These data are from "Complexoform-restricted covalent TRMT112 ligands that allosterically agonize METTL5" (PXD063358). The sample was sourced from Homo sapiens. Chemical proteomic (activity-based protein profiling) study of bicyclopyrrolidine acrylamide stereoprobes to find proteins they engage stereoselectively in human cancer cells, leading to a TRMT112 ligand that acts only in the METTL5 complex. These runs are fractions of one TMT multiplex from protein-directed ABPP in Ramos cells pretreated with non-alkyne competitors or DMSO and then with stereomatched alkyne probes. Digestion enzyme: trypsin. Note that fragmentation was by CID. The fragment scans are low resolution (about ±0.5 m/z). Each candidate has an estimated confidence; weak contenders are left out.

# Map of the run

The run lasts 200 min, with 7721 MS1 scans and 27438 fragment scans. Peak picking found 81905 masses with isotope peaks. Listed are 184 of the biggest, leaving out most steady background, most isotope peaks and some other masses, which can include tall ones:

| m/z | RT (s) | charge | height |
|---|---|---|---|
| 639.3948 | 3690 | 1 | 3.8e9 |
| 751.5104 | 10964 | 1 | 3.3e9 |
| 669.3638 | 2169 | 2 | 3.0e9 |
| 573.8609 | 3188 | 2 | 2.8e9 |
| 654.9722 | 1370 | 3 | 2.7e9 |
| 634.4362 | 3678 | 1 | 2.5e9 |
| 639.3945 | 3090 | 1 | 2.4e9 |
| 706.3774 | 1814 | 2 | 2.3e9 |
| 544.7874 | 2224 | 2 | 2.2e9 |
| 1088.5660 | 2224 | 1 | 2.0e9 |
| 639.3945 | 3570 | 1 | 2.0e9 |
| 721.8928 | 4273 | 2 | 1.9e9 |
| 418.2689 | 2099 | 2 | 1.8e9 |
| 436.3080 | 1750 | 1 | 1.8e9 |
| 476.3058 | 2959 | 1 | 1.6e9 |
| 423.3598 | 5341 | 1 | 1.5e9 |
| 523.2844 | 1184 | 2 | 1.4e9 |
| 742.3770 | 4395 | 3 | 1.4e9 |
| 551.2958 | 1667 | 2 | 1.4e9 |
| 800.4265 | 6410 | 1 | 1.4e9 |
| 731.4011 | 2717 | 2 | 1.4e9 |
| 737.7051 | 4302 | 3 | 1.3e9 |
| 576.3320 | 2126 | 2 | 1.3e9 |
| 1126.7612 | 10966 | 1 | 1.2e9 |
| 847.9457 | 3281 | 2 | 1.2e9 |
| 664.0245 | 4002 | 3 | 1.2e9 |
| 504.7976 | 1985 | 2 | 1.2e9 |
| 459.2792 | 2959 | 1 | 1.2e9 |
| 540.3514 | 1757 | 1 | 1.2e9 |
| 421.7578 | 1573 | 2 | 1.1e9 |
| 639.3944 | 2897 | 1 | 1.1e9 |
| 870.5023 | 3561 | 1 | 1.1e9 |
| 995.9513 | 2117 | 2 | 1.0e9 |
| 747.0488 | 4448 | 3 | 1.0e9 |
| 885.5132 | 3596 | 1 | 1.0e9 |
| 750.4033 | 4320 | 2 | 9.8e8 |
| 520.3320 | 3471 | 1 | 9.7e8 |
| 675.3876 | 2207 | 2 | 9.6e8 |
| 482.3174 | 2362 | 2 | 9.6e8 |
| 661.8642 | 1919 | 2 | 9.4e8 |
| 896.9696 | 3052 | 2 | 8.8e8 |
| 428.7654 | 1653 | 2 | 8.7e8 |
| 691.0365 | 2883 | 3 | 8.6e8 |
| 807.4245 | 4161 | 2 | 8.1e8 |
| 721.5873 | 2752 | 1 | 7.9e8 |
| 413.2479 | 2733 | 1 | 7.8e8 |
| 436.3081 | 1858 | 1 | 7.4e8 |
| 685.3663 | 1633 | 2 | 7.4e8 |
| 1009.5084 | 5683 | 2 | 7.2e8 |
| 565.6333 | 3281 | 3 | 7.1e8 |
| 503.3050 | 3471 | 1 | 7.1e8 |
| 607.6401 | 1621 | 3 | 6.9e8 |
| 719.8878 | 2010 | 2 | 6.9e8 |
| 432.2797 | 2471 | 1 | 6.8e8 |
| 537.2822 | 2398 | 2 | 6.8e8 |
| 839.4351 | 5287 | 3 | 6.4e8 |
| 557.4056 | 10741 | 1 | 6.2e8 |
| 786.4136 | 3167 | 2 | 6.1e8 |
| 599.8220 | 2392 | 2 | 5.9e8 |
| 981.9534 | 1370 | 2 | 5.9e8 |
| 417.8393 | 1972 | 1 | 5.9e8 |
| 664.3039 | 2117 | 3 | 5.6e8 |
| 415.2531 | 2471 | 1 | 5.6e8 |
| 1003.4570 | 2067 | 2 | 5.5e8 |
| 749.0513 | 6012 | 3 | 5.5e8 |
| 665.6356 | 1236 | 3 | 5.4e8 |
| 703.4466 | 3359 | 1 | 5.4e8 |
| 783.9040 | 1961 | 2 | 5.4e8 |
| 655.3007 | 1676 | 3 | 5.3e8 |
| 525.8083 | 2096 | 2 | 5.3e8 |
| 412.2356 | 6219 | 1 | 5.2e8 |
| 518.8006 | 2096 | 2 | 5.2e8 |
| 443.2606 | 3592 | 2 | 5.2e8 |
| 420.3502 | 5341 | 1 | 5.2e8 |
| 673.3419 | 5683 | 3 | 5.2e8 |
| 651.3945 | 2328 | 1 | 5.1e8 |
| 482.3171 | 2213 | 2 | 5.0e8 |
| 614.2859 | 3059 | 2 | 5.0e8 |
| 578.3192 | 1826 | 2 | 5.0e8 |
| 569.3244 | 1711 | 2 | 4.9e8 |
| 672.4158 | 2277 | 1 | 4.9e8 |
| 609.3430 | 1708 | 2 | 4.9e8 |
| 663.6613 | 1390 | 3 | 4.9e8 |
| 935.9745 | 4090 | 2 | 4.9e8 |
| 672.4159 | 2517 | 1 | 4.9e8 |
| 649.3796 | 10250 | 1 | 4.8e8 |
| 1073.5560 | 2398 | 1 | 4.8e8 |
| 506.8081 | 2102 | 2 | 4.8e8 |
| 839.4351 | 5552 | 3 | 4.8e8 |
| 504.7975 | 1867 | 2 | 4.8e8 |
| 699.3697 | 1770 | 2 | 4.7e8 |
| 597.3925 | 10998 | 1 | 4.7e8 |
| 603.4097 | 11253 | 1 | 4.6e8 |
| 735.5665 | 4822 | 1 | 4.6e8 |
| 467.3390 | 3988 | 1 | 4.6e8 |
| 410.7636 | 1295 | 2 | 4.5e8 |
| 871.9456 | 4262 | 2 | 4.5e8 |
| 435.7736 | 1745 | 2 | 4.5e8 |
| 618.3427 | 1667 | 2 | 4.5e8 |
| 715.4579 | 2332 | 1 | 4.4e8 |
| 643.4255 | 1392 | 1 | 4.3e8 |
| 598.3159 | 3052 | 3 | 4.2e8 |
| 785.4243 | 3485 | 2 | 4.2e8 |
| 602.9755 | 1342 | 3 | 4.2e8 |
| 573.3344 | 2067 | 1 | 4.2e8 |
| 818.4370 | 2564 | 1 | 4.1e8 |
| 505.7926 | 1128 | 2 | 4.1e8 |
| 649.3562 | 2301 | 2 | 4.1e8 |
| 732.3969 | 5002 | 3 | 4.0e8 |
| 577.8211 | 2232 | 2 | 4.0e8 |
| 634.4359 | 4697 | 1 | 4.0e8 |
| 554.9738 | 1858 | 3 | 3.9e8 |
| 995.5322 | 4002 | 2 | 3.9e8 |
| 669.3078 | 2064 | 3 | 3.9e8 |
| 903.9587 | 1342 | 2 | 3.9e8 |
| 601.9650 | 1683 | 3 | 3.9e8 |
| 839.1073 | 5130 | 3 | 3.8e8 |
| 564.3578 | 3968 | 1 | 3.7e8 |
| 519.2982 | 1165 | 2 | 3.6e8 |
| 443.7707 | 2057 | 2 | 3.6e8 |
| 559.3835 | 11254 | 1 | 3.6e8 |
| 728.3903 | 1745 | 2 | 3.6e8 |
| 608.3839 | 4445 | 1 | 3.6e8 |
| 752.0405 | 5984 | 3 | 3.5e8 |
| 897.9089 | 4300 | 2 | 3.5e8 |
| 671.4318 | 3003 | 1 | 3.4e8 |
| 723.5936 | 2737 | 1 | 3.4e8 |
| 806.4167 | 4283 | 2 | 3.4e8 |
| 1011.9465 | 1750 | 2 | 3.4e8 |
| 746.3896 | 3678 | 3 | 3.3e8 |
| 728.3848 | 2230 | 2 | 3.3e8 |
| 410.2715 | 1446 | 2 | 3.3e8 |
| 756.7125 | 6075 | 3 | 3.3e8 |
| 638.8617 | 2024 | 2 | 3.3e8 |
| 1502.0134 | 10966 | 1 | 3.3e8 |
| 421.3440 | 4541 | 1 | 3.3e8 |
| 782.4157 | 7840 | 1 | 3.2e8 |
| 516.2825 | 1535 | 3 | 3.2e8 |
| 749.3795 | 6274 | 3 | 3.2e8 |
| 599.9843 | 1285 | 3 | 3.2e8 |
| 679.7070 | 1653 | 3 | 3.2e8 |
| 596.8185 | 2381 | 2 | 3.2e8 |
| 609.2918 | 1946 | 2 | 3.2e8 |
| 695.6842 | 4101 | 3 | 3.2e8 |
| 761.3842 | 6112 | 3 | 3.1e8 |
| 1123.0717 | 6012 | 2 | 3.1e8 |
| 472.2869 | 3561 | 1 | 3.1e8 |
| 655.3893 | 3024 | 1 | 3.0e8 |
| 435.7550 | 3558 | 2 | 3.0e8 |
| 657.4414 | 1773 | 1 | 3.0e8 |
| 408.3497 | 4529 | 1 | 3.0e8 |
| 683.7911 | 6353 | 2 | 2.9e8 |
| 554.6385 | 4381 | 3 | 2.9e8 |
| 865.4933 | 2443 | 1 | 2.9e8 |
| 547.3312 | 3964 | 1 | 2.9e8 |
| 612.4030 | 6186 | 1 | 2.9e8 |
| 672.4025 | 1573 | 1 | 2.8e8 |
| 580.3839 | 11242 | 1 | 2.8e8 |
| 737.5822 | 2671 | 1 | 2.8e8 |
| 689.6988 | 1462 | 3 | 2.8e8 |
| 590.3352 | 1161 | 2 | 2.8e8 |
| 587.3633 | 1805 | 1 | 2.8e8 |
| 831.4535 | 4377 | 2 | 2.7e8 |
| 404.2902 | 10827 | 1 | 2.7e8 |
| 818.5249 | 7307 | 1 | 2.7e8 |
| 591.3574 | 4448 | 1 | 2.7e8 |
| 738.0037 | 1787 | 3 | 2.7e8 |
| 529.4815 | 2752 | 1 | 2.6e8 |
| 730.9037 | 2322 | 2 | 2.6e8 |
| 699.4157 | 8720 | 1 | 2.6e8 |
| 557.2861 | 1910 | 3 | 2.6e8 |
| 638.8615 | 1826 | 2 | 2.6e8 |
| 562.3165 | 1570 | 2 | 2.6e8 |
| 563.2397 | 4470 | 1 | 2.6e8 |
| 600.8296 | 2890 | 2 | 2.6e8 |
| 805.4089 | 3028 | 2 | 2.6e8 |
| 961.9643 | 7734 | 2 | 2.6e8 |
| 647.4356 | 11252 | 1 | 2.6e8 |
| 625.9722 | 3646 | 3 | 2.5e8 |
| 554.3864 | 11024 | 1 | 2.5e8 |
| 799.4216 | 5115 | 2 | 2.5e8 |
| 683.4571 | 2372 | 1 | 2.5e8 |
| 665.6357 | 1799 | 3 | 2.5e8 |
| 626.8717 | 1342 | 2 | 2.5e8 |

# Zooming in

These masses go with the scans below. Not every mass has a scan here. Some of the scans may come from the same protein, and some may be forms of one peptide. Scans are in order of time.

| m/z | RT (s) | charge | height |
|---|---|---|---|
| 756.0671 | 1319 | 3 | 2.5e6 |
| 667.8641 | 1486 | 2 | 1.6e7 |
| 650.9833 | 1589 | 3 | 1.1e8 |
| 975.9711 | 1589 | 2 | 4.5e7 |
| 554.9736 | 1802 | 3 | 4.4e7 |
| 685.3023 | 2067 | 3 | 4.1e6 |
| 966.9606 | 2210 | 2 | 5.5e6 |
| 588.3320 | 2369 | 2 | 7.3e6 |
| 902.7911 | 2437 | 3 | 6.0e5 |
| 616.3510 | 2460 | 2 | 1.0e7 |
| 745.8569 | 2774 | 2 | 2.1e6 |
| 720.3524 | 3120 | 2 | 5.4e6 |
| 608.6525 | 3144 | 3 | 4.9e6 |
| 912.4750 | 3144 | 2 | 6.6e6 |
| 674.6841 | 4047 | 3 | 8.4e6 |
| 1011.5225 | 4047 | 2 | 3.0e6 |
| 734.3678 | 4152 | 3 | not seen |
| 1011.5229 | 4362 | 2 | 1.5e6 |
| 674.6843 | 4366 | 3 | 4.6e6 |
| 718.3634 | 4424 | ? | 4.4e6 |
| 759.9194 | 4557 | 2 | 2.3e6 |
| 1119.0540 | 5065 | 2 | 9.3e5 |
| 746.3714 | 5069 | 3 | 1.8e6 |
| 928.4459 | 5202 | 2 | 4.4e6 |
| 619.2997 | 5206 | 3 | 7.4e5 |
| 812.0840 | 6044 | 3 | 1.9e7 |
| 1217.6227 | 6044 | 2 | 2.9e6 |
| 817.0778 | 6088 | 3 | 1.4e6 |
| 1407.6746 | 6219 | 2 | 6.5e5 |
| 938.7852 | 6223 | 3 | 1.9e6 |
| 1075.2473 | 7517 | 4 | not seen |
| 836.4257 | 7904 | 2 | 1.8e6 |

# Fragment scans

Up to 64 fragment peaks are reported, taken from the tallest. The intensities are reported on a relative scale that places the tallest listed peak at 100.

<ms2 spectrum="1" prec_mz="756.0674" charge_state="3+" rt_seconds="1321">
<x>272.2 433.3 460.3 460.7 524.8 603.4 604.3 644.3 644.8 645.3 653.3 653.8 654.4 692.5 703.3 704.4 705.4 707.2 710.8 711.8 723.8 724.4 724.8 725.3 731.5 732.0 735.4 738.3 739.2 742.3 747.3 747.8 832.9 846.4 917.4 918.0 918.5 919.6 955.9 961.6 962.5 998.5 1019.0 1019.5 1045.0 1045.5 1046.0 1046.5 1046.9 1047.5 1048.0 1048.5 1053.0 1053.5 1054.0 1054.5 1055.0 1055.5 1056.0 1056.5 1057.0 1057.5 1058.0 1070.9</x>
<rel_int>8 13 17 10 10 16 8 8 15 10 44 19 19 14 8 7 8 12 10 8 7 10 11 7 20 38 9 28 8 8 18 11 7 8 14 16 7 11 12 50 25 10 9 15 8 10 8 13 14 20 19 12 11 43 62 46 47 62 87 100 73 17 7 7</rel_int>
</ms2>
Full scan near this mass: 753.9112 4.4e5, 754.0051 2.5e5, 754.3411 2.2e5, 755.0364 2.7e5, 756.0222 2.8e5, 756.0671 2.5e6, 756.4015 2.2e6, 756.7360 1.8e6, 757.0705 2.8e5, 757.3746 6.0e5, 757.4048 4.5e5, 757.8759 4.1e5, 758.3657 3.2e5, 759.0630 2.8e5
Fragment ions: 272.2 y2, 919.6 y5, 460.3 y5^2, 524.8 y6^2, 653.3 y8^2, 710.8 y9^2, 832.9 y11^2, 917.4 y13^2, 433.3 b1, 603.4 b3, 846.4 b5, 961.6 b6, 998.5 b12^2, 1046.9 b13^2, 604.3 b3 isotope, 962.5 b6 isotope
Peptide call: (tmtpro)-QGINEDQEESQK(tmtpro)PR
Assignment confidence: 99%
From: tRNA methyltransferase 10 homolog A (TRMT10A, Q8TBZ6)

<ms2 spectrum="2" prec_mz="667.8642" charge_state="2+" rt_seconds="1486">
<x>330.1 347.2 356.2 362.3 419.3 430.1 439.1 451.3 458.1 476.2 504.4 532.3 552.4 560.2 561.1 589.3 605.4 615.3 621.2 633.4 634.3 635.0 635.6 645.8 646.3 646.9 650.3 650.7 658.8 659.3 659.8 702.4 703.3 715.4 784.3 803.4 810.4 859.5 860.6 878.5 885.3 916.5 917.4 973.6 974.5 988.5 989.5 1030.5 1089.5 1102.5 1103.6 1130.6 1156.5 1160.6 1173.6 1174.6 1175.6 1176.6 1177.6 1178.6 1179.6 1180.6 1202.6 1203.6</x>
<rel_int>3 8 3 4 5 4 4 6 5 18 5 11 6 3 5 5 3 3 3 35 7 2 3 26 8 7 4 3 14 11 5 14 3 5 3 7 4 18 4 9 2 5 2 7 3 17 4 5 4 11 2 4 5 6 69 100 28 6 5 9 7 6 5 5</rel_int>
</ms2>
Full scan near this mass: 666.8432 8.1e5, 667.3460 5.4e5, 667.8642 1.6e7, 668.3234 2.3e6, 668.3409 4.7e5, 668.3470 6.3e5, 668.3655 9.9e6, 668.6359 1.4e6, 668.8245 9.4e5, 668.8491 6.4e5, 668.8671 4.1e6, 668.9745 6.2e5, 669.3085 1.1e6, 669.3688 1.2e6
Fragment ions: 347.2 y3, 476.2 y4, 702.4 y6, 803.4 y7, 916.5 y8, 973.6 y9, 362.3 b1, 419.3 b2, 532.3 b3, 633.4 b4, 859.5 b6, 988.5 b7, 1089.5 b8, 1160.6 b9, 330.1 y3-NH3, 615.3 b4-H2O, 504.4 a3, 658.8 p-H2O^2, 634.3 b4 isotope, 703.3 y6 isotope, 860.6 b6 isotope, 917.4 y8 isotope, 974.5 y9 isotope, 989.5 b7 isotope
Peptide call: (tmtpro)-GGLTPEETAR
Assignment confidence: 99%
From: Octanoyl-[acyl-carrier-protein]:protein N-octanoyltransferase LIPT2, mitochondrial (LIPT2, A6NK58)

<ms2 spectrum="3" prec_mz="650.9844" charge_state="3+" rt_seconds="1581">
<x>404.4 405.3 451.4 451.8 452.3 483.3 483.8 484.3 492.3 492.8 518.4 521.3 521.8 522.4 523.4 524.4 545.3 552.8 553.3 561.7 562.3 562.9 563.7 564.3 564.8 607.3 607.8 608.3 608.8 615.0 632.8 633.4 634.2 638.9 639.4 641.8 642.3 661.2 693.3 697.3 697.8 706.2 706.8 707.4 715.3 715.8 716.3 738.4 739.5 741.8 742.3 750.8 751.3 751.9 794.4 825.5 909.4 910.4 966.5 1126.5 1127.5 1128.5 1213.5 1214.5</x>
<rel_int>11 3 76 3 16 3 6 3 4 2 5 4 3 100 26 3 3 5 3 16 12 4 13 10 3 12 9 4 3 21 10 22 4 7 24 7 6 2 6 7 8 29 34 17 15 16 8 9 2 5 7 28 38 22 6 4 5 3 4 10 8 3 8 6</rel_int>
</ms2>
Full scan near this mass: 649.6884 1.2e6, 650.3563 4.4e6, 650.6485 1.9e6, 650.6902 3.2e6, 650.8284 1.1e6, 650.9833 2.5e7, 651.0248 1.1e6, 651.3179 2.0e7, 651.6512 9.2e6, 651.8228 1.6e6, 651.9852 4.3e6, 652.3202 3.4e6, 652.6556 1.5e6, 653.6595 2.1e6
Fragment ions: 451.4 y1, 522.4 y2, 738.4 y4, 825.5 y5, 521.8 y7^2, 404.4 b1, 693.3 b3, 794.4 b4, 909.4 b5, 966.5 b6, 483.8 b6^2, 1126.5 b7, 563.7 b7^2, 1213.5 b8, 607.3 b8^2, 715.3 b10^2, 751.3 b11^2, 633.4 y3-H2O, 641.8 b9-H2O^2, 706.8 b10-H2O^2, 405.3 b1 isotope, 523.4 y2 isotope, 634.2 y3-H2O isotope, 739.5 y4 isotope, 910.4 b5 isotope, 1127.5 b7 isotope, 1214.5 b8 isotope
Peptide call: (tmtpro)-VC(cam)ETDGC(cam)SSEAK(tmtpro)
Assignment confidence: 99%
From: Methionine aminopeptidase 1 (METAP1, P53582)

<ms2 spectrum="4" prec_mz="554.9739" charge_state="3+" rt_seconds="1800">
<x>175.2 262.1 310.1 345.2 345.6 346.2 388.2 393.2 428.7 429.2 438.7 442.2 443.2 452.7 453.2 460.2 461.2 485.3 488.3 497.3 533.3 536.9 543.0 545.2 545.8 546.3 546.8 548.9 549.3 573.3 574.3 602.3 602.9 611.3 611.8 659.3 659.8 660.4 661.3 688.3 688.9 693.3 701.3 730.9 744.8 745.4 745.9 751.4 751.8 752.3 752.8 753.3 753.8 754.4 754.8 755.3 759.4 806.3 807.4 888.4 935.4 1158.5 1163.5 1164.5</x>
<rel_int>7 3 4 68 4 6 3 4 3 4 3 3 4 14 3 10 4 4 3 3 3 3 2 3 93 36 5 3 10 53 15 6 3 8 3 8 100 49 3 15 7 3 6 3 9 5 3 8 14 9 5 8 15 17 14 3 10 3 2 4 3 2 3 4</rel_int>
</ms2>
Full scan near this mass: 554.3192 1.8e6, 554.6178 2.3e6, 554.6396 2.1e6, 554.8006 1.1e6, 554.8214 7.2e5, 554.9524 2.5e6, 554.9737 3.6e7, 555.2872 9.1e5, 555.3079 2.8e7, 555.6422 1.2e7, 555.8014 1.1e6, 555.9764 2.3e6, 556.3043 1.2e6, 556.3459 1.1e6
Fragment ions: no ion series assigned
Peptide call: no reliable match

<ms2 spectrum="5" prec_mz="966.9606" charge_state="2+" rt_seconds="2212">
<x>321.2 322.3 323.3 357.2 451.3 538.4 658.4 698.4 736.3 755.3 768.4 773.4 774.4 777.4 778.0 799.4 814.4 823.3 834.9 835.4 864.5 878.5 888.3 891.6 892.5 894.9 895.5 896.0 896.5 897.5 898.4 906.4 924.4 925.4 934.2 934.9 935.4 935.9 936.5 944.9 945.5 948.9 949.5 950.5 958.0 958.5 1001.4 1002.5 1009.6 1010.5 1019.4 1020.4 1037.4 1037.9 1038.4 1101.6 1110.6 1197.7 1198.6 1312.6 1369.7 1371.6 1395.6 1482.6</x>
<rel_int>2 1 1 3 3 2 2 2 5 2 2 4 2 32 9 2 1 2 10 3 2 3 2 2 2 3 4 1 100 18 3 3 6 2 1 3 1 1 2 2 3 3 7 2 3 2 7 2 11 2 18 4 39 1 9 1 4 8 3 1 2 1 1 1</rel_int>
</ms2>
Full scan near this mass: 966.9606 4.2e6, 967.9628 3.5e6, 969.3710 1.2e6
Fragment ions: 451.3 y1, 538.4 y2, 698.4 y3, 799.4 y4, 896.5 y5, 1009.6 y6, 1110.6 y7, 1197.7 y8, 777.4 y12^2, 834.9 y13^2, 736.3 b7, 823.3 b8, 924.4 b9, 1037.4 b10, 1395.6 b13, 878.5 y5-H2O, 768.4 y12-H2O^2, 906.4 b9-H2O, 1019.4 b10-H2O, 958.0 p-H2O^2, 897.5 y5 isotope, 925.4 b9 isotope, 1010.5 y6 isotope, 1020.4 b10-H2O isotope, 1198.6 y8 isotope
Peptide call: TYDPSGDSTLPTC(cam)SK(tmtpro)
Assignment confidence: 99%
From: Nucleolar protein 58 (NOP58, Q9Y2X3)

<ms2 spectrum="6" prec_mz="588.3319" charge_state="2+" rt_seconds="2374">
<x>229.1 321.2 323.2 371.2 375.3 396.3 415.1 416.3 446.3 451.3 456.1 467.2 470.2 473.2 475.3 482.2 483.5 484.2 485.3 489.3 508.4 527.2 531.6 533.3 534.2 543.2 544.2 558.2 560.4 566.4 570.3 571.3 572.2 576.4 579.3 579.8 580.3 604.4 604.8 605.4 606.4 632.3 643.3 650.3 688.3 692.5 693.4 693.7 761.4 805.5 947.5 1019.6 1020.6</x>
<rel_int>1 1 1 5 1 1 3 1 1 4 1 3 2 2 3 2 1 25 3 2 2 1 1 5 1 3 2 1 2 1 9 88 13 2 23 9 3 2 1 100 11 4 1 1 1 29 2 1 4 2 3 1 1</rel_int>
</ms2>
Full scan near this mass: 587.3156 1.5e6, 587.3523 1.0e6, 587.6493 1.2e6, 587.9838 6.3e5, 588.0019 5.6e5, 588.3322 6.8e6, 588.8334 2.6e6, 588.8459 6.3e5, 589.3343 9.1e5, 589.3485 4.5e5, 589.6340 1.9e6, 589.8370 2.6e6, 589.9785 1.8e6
Fragment ions: 451.3 y1, 508.4 y2, 605.4 y3, 692.5 y4, 805.5 y5, 371.2 b3, 484.2 b4, 571.3 b5, 467.2 b4-NH3, 543.2 a5, 579.3 p-H2O^2, 485.3 b4 isotope, 572.2 b5 isotope, 606.4 y3 isotope, 693.4 y4 isotope
Peptide call: (ac)-AEQLSPGK(tmtpro)
Assignment confidence: 99%
From: E3 ubiquitin-protein ligase RNF113A (RNF113A, O15541)

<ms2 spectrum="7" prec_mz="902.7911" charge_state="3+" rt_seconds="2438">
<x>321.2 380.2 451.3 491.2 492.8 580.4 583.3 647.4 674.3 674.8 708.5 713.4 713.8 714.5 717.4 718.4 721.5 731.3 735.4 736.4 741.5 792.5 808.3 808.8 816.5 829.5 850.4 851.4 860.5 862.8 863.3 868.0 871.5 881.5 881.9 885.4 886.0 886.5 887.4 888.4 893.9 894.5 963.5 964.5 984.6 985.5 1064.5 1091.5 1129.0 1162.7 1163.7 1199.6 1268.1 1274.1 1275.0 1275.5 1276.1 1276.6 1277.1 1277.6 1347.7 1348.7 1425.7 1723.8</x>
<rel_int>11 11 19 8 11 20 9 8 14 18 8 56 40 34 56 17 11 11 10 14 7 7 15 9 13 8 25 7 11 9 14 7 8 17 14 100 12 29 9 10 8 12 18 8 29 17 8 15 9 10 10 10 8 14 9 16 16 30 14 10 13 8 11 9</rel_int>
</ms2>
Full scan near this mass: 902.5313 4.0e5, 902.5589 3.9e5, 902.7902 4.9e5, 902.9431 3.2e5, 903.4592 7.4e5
Fragment ions: 451.3 y1, 580.4 y2, 717.4 y3, 816.5 y4, 984.6 y6, 492.8 y6^2, 1199.6 y8, 808.3 y12^2, 491.2 b2, 721.5 b4, 850.4 b5, 963.5 b6, 1091.5 b7, 1162.7 b8, 1276.6 b9, 1347.7 b10, 674.8 b10^2, 1064.5 b17^2, 1129.0 b18^2, 718.4 y3 isotope, 851.4 b5 isotope, 964.5 b6 isotope, 985.5 y6 isotope, 1348.7 b10 isotope
Peptide call: (tmtpro)-GETEELQANAC(cam)TNPAVHEK(tmtpro)
Assignment confidence: 99%
From: Ubiquinone biosynthesis O-methyltransferase, mitochondrial (COQ3, Q9NZJ6)

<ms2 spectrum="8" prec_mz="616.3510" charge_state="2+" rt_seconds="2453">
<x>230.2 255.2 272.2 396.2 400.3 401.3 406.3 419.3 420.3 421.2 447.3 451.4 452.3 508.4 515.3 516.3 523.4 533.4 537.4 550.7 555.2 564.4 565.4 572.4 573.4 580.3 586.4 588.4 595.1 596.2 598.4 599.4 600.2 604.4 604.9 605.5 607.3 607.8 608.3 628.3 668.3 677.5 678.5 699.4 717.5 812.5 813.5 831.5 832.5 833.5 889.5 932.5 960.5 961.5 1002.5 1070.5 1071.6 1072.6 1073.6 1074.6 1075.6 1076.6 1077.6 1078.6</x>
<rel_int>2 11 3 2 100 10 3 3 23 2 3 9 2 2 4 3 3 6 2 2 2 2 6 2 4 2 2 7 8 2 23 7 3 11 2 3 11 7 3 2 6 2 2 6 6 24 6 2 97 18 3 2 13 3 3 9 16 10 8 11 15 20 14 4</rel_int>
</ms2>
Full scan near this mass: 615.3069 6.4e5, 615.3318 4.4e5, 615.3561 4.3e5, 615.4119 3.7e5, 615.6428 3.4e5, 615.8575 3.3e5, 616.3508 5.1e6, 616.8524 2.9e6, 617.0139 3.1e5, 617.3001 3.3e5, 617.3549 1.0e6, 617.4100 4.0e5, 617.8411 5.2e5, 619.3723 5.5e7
Fragment ions: 272.2 y2, 400.3 y4, 515.3 y5, 812.5 y8, 420.3 b1, 604.4 b3, 717.5 b4, 832.5 b5, 889.5 b6, 960.5 b7, 255.2 y2-NH3, 586.4 b3-H2O, 699.4 b4-H2O, 607.3 p-H2O^2, 401.3 y4 isotope, 421.2 b1 isotope, 813.5 y8 isotope, 833.5 b5 isotope, 961.5 b7 isotope
Peptide call: (tmtpro)-DALLDGAPR
Assignment confidence: 40%
Lower-ranked matches: (tmtpro)-DALDLGAPR, probability 30%

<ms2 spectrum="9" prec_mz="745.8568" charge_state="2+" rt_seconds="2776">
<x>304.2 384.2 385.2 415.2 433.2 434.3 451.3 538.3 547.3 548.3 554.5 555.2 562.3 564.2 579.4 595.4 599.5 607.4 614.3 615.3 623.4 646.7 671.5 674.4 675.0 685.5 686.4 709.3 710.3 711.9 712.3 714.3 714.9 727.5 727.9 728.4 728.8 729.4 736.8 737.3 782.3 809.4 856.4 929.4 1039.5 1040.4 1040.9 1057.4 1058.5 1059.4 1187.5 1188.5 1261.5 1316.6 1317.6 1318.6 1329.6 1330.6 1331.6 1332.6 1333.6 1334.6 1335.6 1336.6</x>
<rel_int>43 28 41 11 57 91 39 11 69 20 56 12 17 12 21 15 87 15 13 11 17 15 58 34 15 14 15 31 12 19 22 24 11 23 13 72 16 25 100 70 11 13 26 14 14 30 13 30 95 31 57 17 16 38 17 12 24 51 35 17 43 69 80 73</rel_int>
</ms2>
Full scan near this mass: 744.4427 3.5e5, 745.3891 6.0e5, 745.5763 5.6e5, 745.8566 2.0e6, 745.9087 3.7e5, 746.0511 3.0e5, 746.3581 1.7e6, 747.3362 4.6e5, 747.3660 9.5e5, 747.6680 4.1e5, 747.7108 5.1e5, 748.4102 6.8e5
Fragment ions: 304.2 y2, 433.2 y3, 782.3 y6, 929.4 y7, 1057.4 y8, 434.3 b1, 562.3 b2, 709.3 b3, 856.4 b4, 1058.5 b6, 1187.5 b7, 1316.6 b8, 415.2 y3-H2O, 1039.5 y8-H2O, 736.8 p-H2O^2, 710.3 b3 isotope, 1059.4 b6 isotope, 1188.5 b7 isotope, 1317.6 b8 isotope
Peptide call: (tmtpro)-EQFFSDEER
Assignment confidence: 99%
From: Mis18-binding protein 1 (MIS18BP1, Q6P0N0)

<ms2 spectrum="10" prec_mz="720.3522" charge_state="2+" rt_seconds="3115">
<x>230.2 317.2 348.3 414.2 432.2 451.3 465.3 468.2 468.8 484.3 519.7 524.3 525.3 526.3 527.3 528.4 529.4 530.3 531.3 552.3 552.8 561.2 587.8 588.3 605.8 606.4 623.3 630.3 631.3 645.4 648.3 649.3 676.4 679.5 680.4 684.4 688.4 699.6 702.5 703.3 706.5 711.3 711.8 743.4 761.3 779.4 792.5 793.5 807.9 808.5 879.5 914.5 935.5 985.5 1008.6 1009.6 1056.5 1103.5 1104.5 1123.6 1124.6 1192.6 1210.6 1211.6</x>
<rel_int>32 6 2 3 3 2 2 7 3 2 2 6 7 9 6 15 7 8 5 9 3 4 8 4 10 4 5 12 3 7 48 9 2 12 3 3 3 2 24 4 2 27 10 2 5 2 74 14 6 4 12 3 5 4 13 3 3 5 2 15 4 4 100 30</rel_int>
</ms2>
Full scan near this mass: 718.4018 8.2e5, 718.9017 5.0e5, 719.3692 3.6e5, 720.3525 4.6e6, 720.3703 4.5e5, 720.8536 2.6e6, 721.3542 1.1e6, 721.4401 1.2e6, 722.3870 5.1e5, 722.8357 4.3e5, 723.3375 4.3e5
Fragment ions: 230.2 y2, 317.2 y3, 432.2 y4, 561.2 y5, 648.3 y6, 761.3 y7, 465.3 b1, 679.5 b3, 792.5 b4, 879.5 b5, 1008.6 b6, 1123.6 b7, 1210.6 b8, 414.2 y4-H2O, 630.3 y6-H2O, 743.4 y7-H2O, 1192.6 b8-H2O, 711.3 p-H2O^2, 649.3 y6 isotope, 680.4 b3 isotope, 793.5 b4 isotope, 1009.6 b6 isotope, 1124.6 b7 isotope, 1211.6 b8 isotope
Peptide call: (tmtpro)-C(cam)TLISEDSPN
Assignment confidence: 99%
From: Octanoyl-[acyl-carrier-protein]:protein N-octanoyltransferase LIPT2, mitochondrial (LIPT2, A6NK58)

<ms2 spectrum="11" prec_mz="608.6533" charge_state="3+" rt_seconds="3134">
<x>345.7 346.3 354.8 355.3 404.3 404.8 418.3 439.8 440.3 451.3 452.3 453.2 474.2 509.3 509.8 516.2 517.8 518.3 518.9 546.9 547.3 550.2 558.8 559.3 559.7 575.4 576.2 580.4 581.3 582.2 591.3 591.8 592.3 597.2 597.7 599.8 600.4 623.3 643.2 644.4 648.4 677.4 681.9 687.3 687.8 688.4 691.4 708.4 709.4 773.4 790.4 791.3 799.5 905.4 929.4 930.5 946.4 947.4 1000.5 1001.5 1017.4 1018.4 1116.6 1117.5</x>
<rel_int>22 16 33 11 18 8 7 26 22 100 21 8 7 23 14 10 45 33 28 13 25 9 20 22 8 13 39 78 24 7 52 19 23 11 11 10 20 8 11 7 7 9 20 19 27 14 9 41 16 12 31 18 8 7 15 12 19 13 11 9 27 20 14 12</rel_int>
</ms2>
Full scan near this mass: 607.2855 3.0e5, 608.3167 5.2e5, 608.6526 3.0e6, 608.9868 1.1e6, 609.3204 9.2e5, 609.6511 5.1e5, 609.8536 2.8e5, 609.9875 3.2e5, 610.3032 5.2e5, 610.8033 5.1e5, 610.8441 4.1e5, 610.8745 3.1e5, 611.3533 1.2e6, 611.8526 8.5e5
Fragment ions: 451.3 y1, 580.4 y2, 708.4 y3, 354.8 y3^2, 404.3 y4^2, 439.8 y5^2, 517.8 y7^2, 591.3 y8^2, 648.4 y9^2, 643.2 b6, 790.4 b7, 946.4 b9, 1017.4 b10, 1116.6 b11, 558.8 b11^2, 687.3 b13^2, 691.4 y3-NH3, 452.3 y1 isotope, 581.3 y2 isotope, 709.4 y3 isotope, 947.4 b9 isotope, 1018.4 b10 isotope, 1117.5 b11 isotope
Peptide call: IEDGNNFGVAVQEK(tmtpro)
Assignment confidence: 99%
From: Proteasome activator complex subunit 1 (PSME1, Q06323)

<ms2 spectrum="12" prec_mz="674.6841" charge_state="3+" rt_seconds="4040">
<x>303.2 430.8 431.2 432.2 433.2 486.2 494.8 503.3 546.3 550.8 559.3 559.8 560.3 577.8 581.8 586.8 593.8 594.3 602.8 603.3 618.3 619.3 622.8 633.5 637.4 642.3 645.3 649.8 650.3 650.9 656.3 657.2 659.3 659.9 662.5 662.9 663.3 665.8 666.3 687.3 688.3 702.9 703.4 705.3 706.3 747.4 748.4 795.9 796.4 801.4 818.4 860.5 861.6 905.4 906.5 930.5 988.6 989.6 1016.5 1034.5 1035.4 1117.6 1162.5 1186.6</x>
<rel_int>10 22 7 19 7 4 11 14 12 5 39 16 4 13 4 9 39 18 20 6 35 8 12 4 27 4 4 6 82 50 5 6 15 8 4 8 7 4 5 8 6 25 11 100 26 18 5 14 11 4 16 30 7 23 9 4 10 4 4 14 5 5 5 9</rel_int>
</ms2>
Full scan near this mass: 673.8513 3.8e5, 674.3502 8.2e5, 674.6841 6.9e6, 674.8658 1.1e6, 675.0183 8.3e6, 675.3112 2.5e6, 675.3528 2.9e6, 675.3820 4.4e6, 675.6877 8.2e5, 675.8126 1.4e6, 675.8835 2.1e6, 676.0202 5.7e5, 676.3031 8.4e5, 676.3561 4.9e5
Fragment ions: 303.2 y2, 432.2 y3, 503.3 y4, 618.3 y5, 705.3 y6, 818.4 y7, 905.4 y8, 1034.5 y9, 1162.5 y10, 581.8 y10^2, 546.3 b2, 633.5 b3, 747.4 b4, 430.8 b5^2, 988.6 b6, 494.8 b6^2, 1117.6 b7, 559.3 b7^2, 602.8 b8^2, 659.3 b9^2, 702.9 b10^2, 796.4 b12^2, 486.2 y4-NH3, 687.3 y6-H2O, 801.4 y7-NH3, 1016.5 y9-H2O, 593.8 b8-H2O^2, 650.3 b9-H2O^2, 860.5 b5 or b13^2, 619.3 y5 isotope, 706.3 y6 isotope, 748.4 b4 isotope, 906.5 y8 isotope, 989.6 b6 isotope, 1035.4 y9 isotope
Peptide call: (tmtpro)-QISNLQQ(deam)SISDAEQR
Assignment confidence: 95%
From: Keratin, type II cytoskeletal 1 (KRT1, P04264) (or a close relative), a common contaminant

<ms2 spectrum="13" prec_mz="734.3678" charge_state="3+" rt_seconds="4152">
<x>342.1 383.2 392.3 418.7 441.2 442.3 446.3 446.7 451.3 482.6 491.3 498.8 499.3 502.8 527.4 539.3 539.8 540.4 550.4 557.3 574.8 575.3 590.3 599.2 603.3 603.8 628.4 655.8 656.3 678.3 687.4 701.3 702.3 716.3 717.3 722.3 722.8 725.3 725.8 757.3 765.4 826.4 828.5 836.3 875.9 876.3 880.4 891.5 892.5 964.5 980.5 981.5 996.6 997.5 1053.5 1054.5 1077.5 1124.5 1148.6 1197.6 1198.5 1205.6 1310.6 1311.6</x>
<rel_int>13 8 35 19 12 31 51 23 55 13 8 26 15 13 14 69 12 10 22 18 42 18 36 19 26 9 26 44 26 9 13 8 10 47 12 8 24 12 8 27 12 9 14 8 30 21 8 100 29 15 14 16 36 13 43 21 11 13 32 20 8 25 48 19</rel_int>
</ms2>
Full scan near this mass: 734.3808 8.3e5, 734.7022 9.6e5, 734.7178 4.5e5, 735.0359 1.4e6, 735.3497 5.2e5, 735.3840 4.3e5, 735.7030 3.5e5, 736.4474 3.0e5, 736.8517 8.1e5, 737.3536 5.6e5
Fragment ions: 442.3 y4, 557.3 y5, 628.4 y6, 757.3 y7, 828.5 y8, 996.6 y10, 498.8 y10^2, 1053.5 y11, 527.4 y11^2, 1124.5 y12, 891.5 y19^2, 765.4 b5, 836.3 b6, 964.5 b7, 1077.5 b8, 1148.6 b9, 574.8 b9^2, 1205.6 b10, 603.3 b10^2, 687.4 b12^2, 722.8 b13^2, 880.4 b16^2, 392.3 a1, 539.3 y5-H2O or b8^2, 997.5 y10 isotope, 1054.5 y11 isotope
Peptide call: (tmtpro)-DC(cam)GGAAQLAGPAAEADPLGR
Assignment confidence: 99%
From: E3 ubiquitin-protein ligase RNF114 (RNF114, Q9Y508)

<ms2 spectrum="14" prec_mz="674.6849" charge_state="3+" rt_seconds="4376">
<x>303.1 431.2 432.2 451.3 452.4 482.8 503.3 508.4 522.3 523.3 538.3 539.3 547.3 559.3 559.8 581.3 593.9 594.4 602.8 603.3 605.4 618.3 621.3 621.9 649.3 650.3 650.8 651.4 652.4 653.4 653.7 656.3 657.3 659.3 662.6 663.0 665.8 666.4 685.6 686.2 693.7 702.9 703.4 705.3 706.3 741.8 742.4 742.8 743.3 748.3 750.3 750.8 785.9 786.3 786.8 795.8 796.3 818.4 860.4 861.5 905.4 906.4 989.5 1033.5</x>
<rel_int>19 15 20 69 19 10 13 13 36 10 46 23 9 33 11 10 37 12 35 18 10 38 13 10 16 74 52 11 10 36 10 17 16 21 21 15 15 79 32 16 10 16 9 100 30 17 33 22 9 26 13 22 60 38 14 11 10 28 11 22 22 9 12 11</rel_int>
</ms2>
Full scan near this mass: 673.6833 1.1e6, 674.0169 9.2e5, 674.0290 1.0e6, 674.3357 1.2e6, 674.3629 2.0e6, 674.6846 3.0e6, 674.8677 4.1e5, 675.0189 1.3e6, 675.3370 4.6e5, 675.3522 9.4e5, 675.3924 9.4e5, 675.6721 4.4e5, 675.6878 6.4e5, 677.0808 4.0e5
The same precursor as scan 12, but 6 min later. A modification may sit on another residue here, which would move the fragments between the two sites. Recurring here: that scan's y2, y3, y4, y5, y6, y7, y8 and y10^2.
Fragment ions: 303.1 y2, 432.2 y3, 503.3 y4, 618.3 y5, 705.3 y6, 818.4 y7, 905.4 y8, 1033.5 y9, 581.3 y10^2, 547.3 b2, 748.3 b4, 861.5 b5, 989.5 b6, 559.3 b7^2, 602.8 b8^2, 659.3 b9^2, 702.9 b10^2, 795.8 b12^2, 860.4 b13^2, 593.9 b8-H2O^2, 650.3 b9-H2O^2, 706.3 y6 isotope, 906.4 y8 isotope
Peptide call: (tmtpro)-Q(deam)ISNLQQSISDAEQR
Assignment confidence: 90%
Lower-ranked matches: (tmtpro)-QISN(deam)LQQSISDAEQR, probability 10%
From: Keratin, type II cytoskeletal 1 (KRT1, P04264) (or a close relative), a common contaminant

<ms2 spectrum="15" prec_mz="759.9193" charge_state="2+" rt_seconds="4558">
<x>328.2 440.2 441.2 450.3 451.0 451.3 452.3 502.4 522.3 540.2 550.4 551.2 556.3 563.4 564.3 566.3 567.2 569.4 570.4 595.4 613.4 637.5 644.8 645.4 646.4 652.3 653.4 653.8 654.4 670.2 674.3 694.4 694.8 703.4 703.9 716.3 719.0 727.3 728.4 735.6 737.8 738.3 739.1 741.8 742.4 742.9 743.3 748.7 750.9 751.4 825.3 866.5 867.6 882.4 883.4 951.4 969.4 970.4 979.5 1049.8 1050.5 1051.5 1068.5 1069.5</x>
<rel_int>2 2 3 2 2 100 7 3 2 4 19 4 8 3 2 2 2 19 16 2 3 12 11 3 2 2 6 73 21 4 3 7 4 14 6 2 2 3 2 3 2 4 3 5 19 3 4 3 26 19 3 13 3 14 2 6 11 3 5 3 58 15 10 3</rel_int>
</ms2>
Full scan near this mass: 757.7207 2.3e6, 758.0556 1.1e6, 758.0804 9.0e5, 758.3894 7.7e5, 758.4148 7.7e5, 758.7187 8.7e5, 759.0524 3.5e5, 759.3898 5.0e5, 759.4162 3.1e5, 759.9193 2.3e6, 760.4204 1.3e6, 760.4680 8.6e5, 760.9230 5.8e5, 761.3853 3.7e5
Fragment ions: 451.3 y1, 550.4 y2, 637.5 y3, 866.5 y6, 979.5 y7, 653.8 y10^2, 703.4 y11^2, 540.2 b5, 653.4 b6, 825.3 b8, 882.4 b9, 969.4 b10, 1068.5 b11, 644.8 y10-H2O^2, 522.3 b5-H2O, 951.4 b10-H2O, 1050.5 b11-H2O, 750.9 p-H2O^2, 452.3 y1 isotope, 551.2 y2 isotope, 867.6 y6 isotope, 883.4 b9 isotope, 970.4 b10 isotope, 1051.5 b11-H2O isotope, 1069.5 b11 isotope
Peptide call: (ac)-AVPTELDGGSVK(tmtpro)
Assignment confidence: 99%
From: RNA 5'-monophosphate methyltransferase (BCDIN3D, Q7Z5W3)

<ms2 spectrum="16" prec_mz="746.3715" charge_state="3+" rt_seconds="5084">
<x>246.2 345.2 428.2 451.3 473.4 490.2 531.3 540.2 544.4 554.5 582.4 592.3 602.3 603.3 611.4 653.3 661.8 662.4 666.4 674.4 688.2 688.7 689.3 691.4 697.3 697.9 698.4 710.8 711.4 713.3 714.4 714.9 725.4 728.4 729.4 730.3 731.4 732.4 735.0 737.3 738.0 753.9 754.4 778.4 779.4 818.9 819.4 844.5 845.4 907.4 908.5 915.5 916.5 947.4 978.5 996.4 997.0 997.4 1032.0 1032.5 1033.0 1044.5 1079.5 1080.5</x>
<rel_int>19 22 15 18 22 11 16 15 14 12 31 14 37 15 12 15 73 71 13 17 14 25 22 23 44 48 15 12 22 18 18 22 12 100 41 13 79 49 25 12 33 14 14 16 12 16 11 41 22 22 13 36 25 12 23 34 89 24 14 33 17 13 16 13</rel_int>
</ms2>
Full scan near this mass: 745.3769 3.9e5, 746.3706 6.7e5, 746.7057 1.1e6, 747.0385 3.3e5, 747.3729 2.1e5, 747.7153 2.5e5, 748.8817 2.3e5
Fragment ions: 246.2 y2, 345.2 y3, 473.4 y4, 602.3 y5, 731.4 y6, 844.5 y7, 915.5 y8, 1044.5 y9, 592.3 b3, 778.4 b4, 907.4 b5, 978.5 b6, 1079.5 b7, 661.8 b9^2, 697.3 b10^2, 753.9 b11^2, 947.4 b14^2, 997.0 b15^2, 1032.0 b16^2, 713.3 y6-H2O, 714.4 y6-NH3, 603.3 y5 isotope, 845.4 y7 isotope, 908.5 b5 isotope, 916.5 y8 isotope, 1080.5 b7 isotope
Peptide call: (tmtpro)-ATDWEATNEAIEEQVAR
Assignment confidence: 99%
From: OTU domain-containing protein 5 (OTUD5, Q96G74)

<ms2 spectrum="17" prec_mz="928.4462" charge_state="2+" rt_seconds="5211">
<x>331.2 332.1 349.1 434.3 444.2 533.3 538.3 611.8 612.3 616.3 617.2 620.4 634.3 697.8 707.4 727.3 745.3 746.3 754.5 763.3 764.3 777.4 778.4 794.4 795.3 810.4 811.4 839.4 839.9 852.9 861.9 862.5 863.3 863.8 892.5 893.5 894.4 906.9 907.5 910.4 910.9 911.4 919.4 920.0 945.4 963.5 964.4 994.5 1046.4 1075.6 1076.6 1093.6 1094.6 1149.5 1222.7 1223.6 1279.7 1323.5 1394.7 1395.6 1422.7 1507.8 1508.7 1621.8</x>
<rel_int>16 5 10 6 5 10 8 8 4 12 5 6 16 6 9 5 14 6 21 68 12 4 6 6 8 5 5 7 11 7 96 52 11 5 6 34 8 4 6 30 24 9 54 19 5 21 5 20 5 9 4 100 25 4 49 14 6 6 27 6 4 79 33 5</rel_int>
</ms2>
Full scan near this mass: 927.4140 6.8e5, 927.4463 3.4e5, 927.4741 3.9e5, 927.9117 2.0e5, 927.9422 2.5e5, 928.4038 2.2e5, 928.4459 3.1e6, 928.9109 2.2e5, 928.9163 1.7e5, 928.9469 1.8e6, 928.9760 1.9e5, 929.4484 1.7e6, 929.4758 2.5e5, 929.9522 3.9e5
Fragment ions: 349.1 y3, 634.3 y6, 763.3 y7, 862.5 y8, 963.5 y9, 1149.5 y10, 1323.5 y12, 1422.7 y13, 434.3 b1, 533.3 b2, 620.4 b3, 707.4 b4, 893.5 b5, 994.5 b6, 1093.6 b7, 1222.7 b8, 1279.7 b9, 1394.7 b10, 1507.8 b11, 1621.8 b12, 331.2 y3-H2O, 444.2 y4-H2O, 616.3 y6-H2O, 745.3 y7-H2O, 945.4 y9-H2O, 1075.6 b7-H2O, 919.4 p-H2O^2, 764.3 y7 isotope, 863.3 y8 isotope, 894.4 b5 isotope, 964.4 y9 isotope, 1076.6 b7-H2O isotope, 1094.6 b7 isotope, 1223.6 b8 isotope, 1395.6 b10 isotope, 1508.7 b11 isotope
Peptide call: (tmtpro)-EVSSWTVEGDINTD
Assignment confidence: 99%
From: Methionine aminopeptidase 1 (METAP1, P53582)

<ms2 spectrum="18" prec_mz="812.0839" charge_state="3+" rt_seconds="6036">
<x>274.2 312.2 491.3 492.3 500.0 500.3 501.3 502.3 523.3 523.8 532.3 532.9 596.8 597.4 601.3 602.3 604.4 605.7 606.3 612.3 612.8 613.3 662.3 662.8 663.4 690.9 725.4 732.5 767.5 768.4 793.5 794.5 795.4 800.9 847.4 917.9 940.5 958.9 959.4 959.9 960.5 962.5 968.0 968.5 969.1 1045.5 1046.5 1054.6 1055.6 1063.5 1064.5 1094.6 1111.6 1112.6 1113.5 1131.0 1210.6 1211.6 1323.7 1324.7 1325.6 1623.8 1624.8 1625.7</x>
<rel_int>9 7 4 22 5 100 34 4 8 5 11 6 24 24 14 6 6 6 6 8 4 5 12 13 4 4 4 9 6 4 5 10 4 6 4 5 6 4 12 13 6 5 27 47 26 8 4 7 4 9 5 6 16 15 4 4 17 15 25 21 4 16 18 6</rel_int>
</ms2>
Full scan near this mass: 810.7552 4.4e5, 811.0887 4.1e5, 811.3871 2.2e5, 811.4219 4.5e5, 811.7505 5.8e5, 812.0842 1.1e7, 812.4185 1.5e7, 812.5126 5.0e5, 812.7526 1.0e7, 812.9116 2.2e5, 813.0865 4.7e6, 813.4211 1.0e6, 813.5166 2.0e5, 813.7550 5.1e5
Fragment ions: 274.2 y2, 500.3 y4, 601.3 y5, 940.5 y8, 1054.6 y9, 1111.6 y10, 612.8 y11^2, 794.5 y14^2, 491.3 b2, 604.4 b3, 732.5 b4, 847.4 b5, 962.5 b6, 1063.5 b7, 532.3 b7^2, 1210.6 b8, 1323.7 b9, 662.8 b9^2, 690.9 b10^2, 1623.8 b12, 968.5 b15^2, 793.5 y7-H2O, 1094.6 y10-NH3, 1045.5 b7-H2O, 959.4 b15-H2O^2 or b15-NH3^2, 501.3 y4 isotope, 602.3 y5 isotope, 1055.6 y9 isotope, 1064.5 b7 isotope, 1211.6 b8 isotope, 1324.7 b9 isotope, 1624.8 b12 isotope
Peptide call: (tmtpro)-ADLQDDTFIGNEPLTPEVR
Assignment confidence: 99%
From: Integrin alpha-L (ITGAL, P20701)

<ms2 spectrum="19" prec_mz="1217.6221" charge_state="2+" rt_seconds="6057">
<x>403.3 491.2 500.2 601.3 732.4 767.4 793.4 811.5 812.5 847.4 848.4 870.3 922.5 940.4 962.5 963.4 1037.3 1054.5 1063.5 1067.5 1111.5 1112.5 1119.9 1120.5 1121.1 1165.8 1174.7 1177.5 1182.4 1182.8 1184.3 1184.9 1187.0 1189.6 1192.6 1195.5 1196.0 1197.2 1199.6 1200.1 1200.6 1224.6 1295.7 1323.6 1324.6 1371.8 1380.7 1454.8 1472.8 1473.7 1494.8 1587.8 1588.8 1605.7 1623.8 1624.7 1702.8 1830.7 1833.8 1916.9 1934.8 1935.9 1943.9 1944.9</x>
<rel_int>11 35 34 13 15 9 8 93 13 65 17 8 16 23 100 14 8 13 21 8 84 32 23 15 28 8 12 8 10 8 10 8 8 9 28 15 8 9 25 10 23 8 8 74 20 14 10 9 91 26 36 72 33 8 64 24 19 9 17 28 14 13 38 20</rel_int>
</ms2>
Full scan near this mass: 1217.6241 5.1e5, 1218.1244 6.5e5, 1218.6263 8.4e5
The same neutral mass as scan 18, at another charge and at about the same time. The peaks in common include scan 18's b7, b9, b12, y4, y5, y8, y9 and y10.
Fragment ions: 403.3 y3, 500.2 y4, 601.3 y5, 811.5 y7, 940.4 y8, 1054.5 y9, 1111.5 y10, 1224.6 y11, 1371.8 y12, 1472.8 y13, 1587.8 y14, 1702.8 y15, 1830.7 y16, 1943.9 y17, 491.2 b2, 732.4 b4, 847.4 b5, 962.5 b6, 1063.5 b7, 1323.6 b9, 1380.7 b10, 1494.8 b11, 1623.8 b12, 1833.8 b14, 1934.8 b15, 793.4 y7-H2O, 922.5 y8-H2O, 1454.8 y13-H2O, 1192.6 b8-H2O, 1605.7 b12-H2O, 1916.9 b15-H2O, 1295.7 a9, 812.5 y7 isotope, 848.4 b5 isotope, 963.4 b6 isotope, 1112.5 y10 isotope, 1324.6 b9 isotope, 1473.7 y13 isotope, 1588.8 y14 isotope, 1624.7 b12 isotope, 1935.9 b15 isotope, 1944.9 y17 isotope
Peptide call: (tmtpro)-ADLQDDTFIGNEPLTPEVR
Assignment confidence: 99%
From: Integrin alpha-L (ITGAL, P20701)

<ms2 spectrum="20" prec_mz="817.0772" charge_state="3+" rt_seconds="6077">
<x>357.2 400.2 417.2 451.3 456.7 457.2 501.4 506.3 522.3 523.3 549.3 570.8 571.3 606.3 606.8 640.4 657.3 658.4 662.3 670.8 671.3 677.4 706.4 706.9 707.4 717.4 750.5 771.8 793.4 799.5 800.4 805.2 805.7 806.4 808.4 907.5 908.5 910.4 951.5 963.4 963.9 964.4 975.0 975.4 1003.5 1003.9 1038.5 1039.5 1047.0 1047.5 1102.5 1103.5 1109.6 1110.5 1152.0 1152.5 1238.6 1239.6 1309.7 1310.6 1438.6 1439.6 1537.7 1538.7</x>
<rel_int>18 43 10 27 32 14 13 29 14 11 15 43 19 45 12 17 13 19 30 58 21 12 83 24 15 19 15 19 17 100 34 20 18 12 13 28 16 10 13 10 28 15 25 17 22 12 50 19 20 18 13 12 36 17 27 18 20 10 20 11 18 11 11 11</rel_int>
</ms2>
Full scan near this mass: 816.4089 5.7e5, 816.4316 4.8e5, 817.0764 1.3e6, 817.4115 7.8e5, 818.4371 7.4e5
Fragment ions: no ion series assigned
Peptide call: no peptide assigned

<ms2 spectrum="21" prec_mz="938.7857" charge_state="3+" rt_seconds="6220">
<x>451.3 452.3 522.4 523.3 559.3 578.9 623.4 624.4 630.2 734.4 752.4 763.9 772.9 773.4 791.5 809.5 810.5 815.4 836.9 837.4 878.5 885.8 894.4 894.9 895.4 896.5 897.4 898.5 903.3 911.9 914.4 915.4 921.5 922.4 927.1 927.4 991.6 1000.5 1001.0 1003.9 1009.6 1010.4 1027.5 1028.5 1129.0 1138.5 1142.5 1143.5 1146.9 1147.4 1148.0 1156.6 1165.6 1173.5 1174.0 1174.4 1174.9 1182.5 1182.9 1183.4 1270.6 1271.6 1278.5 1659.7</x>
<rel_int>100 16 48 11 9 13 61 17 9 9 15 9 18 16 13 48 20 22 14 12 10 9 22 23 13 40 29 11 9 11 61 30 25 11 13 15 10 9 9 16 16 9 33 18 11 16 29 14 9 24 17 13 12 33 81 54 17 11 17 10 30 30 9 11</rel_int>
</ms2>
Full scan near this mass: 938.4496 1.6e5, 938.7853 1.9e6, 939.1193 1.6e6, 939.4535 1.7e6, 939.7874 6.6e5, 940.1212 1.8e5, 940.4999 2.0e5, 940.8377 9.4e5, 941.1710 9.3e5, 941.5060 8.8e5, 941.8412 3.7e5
Fragment ions: 451.3 y1, 522.4 y2, 623.4 y3, 752.4 y4, 809.5 y5, 896.5 y6, 1009.6 y7, 1156.6 y8, 578.9 y8^2, 772.9 y11^2, 836.9 y13^2, 1001.0 y16^2, 1129.0 y19^2, 559.3 b6, 630.2 b7, 815.4 b9, 914.4 b10, 1027.5 b11, 1142.5 b12, 1270.6 b14, 903.3 b18^2, 1146.9 b23^2, 1182.5 b24^2, 734.4 y4-H2O, 791.5 y5-H2O, 878.5 y6-H2O, 1173.5 b24-H2O^2, 894.4 y14^2 or b18-H2O^2, 991.6 y7-H2O or y16-H2O^2, 452.3 y1 isotope, 523.3 y2 isotope, 624.4 y3 isotope, 810.5 y5 isotope, 915.4 b10 isotope, 1028.5 b11 isotope, 1143.5 b12 isotope, 1271.6 b14 isotope
Peptide call: AEGSDVANAVLDGADC(cam)IM(ox)LSGETAK(tmtpro)
Assignment confidence: 99%
From: Pyruvate kinase PKM (PKM, P14618)

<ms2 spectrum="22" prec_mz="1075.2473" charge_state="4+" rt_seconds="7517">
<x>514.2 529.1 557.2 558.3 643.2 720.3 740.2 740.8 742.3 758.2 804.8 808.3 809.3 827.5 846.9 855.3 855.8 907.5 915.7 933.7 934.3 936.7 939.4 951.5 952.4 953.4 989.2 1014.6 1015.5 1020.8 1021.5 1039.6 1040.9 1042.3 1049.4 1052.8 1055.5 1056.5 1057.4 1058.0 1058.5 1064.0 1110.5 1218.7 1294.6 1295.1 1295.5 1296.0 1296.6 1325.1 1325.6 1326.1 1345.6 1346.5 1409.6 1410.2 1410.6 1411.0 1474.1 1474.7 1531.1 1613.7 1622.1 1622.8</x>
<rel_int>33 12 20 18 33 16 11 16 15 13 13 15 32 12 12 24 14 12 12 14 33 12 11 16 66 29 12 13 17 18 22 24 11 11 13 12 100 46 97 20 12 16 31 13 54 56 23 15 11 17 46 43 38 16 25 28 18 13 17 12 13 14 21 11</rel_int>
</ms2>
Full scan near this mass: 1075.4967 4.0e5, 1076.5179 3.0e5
Fragment ions: 514.2 y4, 643.2 y5, 742.3 y6, 1055.5 y9, 1295.1 y24^2, 1345.6 y25^2, 1409.6 y26^2, 808.3 b5, 952.4 b7, 1049.4 b8, 934.3 b7-H2O, 1021.5 a8, 953.4 b7 isotope, 1056.5 y9 isotope
Peptide call: (tmtpro)-GDSEDGSPSGTNAETPSGDDFSLSLADTNLPSEVEPELR as its M+1 isotope
Assignment confidence: 85%
From: Protein Njmu-R1 (C17orf75, Q9HAS0)

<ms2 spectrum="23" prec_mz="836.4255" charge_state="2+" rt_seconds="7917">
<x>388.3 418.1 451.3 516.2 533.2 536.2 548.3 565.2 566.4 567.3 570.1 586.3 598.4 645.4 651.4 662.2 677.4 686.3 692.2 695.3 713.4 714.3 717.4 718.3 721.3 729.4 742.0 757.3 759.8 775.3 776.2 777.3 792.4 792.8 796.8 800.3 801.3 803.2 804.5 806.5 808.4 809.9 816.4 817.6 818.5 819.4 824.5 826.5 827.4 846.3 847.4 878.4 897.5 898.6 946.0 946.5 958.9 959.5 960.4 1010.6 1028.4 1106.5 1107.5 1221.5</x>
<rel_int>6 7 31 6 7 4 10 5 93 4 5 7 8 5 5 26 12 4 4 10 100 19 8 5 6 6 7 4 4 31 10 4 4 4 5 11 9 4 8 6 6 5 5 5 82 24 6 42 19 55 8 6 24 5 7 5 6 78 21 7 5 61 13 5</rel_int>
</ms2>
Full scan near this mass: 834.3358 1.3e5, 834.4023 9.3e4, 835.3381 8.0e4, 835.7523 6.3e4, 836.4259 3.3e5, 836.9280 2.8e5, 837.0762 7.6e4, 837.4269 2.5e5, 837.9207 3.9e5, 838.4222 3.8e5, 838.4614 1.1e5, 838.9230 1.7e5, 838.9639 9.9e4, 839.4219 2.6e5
Fragment ions: 451.3 y1, 566.4 y2, 713.4 y3, 826.5 y4, 897.5 y5, 1010.6 y6, 742.0 y10^2, 418.1 b3, 533.2 b4, 662.2 b5, 775.3 b6, 846.3 b7, 959.5 b8, 1106.5 b9, 1221.5 b10, 548.3 y2-H2O, 695.3 y3-H2O, 808.4 y4-H2O, 757.3 b6-H2O, 567.3 y2 isotope, 714.3 y3 isotope, 776.2 b6 isotope, 847.4 b7 isotope, 898.6 y5 isotope, 960.4 b8 isotope, 1107.5 b9 isotope
Peptide call: (ac)-M(ox)VEDELALFDK(tmtpro)
Assignment confidence: 99%
From: Kinetochore protein Spc25 (SPC25, Q9HBM1)

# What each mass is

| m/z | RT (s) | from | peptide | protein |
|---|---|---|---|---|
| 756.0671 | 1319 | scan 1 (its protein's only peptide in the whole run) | (tmtpro)-QGINEDQEESQK(tmtpro)PR | TRMT10A (rests on one peptide) |
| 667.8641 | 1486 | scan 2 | (tmtpro)-GGLTPEETAR | LIPT2 |
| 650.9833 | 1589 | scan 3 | (tmtpro)-VC(cam)ETDGC(cam)SSEAK(tmtpro) | METAP1 |
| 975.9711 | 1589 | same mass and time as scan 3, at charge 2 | (tmtpro)-VC(cam)ETDGC(cam)SSEAK(tmtpro) | METAP1 |
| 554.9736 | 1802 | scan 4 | not assigned | - |
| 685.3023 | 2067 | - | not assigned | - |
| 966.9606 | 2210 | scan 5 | TYDPSGDSTLPTC(cam)SK(tmtpro) | NOP58 |
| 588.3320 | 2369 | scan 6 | (ac)-AEQLSPGK(tmtpro) | RNF113A |
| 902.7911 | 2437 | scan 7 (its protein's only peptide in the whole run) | (tmtpro)-GETEELQANAC(cam)TNPAVHEK(tmtpro) | COQ3 (rests on one peptide) |
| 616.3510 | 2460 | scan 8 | (tmtpro)-DALLDGAPR (only a guess) | - |
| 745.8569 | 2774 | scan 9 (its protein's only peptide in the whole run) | (tmtpro)-EQFFSDEER | MIS18BP1 (rests on one peptide) |
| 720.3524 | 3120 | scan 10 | (tmtpro)-C(cam)TLISEDSPN | LIPT2 |
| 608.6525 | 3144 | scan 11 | IEDGNNFGVAVQEK(tmtpro) | PSME1 |
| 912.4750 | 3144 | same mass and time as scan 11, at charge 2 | IEDGNNFGVAVQEK(tmtpro) | PSME1 |
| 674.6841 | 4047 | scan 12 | (tmtpro)-QISNLQQ(deam)SISDAEQR | KRT1 (or a close relative), a contaminant |
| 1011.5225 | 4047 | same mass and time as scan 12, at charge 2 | (tmtpro)-QISNLQQ(deam)SISDAEQR | KRT1 (or a close relative), a contaminant |
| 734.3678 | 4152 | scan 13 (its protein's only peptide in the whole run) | (tmtpro)-DC(cam)GGAAQLAGPAAEADPLGR | RNF114 (rests on one peptide) |
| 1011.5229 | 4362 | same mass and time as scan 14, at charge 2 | (tmtpro)-Q(deam)ISNLQQSISDAEQR (site uncertain) | KRT1 (or a close relative), a contaminant |
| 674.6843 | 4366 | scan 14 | (tmtpro)-Q(deam)ISNLQQSISDAEQR (site uncertain) | KRT1 (or a close relative), a contaminant |
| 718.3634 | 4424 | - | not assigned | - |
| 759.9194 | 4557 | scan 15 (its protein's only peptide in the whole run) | (ac)-AVPTELDGGSVK(tmtpro) | BCDIN3D (rests on one peptide) |
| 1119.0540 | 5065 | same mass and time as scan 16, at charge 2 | (tmtpro)-ATDWEATNEAIEEQVAR | OTUD5 |
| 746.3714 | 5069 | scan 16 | (tmtpro)-ATDWEATNEAIEEQVAR | OTUD5 |
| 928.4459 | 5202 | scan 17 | (tmtpro)-EVSSWTVEGDINTD | METAP1 |
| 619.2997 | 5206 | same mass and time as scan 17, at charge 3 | (tmtpro)-EVSSWTVEGDINTD | METAP1 |
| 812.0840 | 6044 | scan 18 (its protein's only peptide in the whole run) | (tmtpro)-ADLQDDTFIGNEPLTPEVR | ITGAL (rests on one peptide) |
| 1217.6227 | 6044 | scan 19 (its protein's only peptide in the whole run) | (tmtpro)-ADLQDDTFIGNEPLTPEVR | ITGAL (rests on one peptide) |
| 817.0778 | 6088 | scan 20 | not assigned | - |
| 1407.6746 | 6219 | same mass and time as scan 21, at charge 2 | AEGSDVANAVLDGADC(cam)IM(ox)LSGETAK(tmtpro) | PKM |
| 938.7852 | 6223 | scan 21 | AEGSDVANAVLDGADC(cam)IM(ox)LSGETAK(tmtpro) | PKM |
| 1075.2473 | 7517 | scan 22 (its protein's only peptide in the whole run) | (tmtpro)-GDSEDGSPSGTNAETPSGDDFSLSLADTNLPSEVEPELR as its M+1 isotope | C17orf75 (rests on one peptide) |
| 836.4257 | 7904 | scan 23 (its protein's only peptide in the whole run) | (ac)-M(ox)VEDELALFDK(tmtpro) | SPC25 (rests on one peptide) |

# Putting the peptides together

- Scans 2 and 10: 2 peptides of Octanoyl-[acyl-carrier-protein]:protein N-octanoyltransferase LIPT2, mitochondrial (LIPT2, A6NK58). These scans cover residues 63-72 and 222-231 of its 231 residues.
- Scans 3 and 17: 2 peptides of Methionine aminopeptidase 1 (METAP1, P53582). These scans cover residues 8-19 and 63-76 of its 386 residues.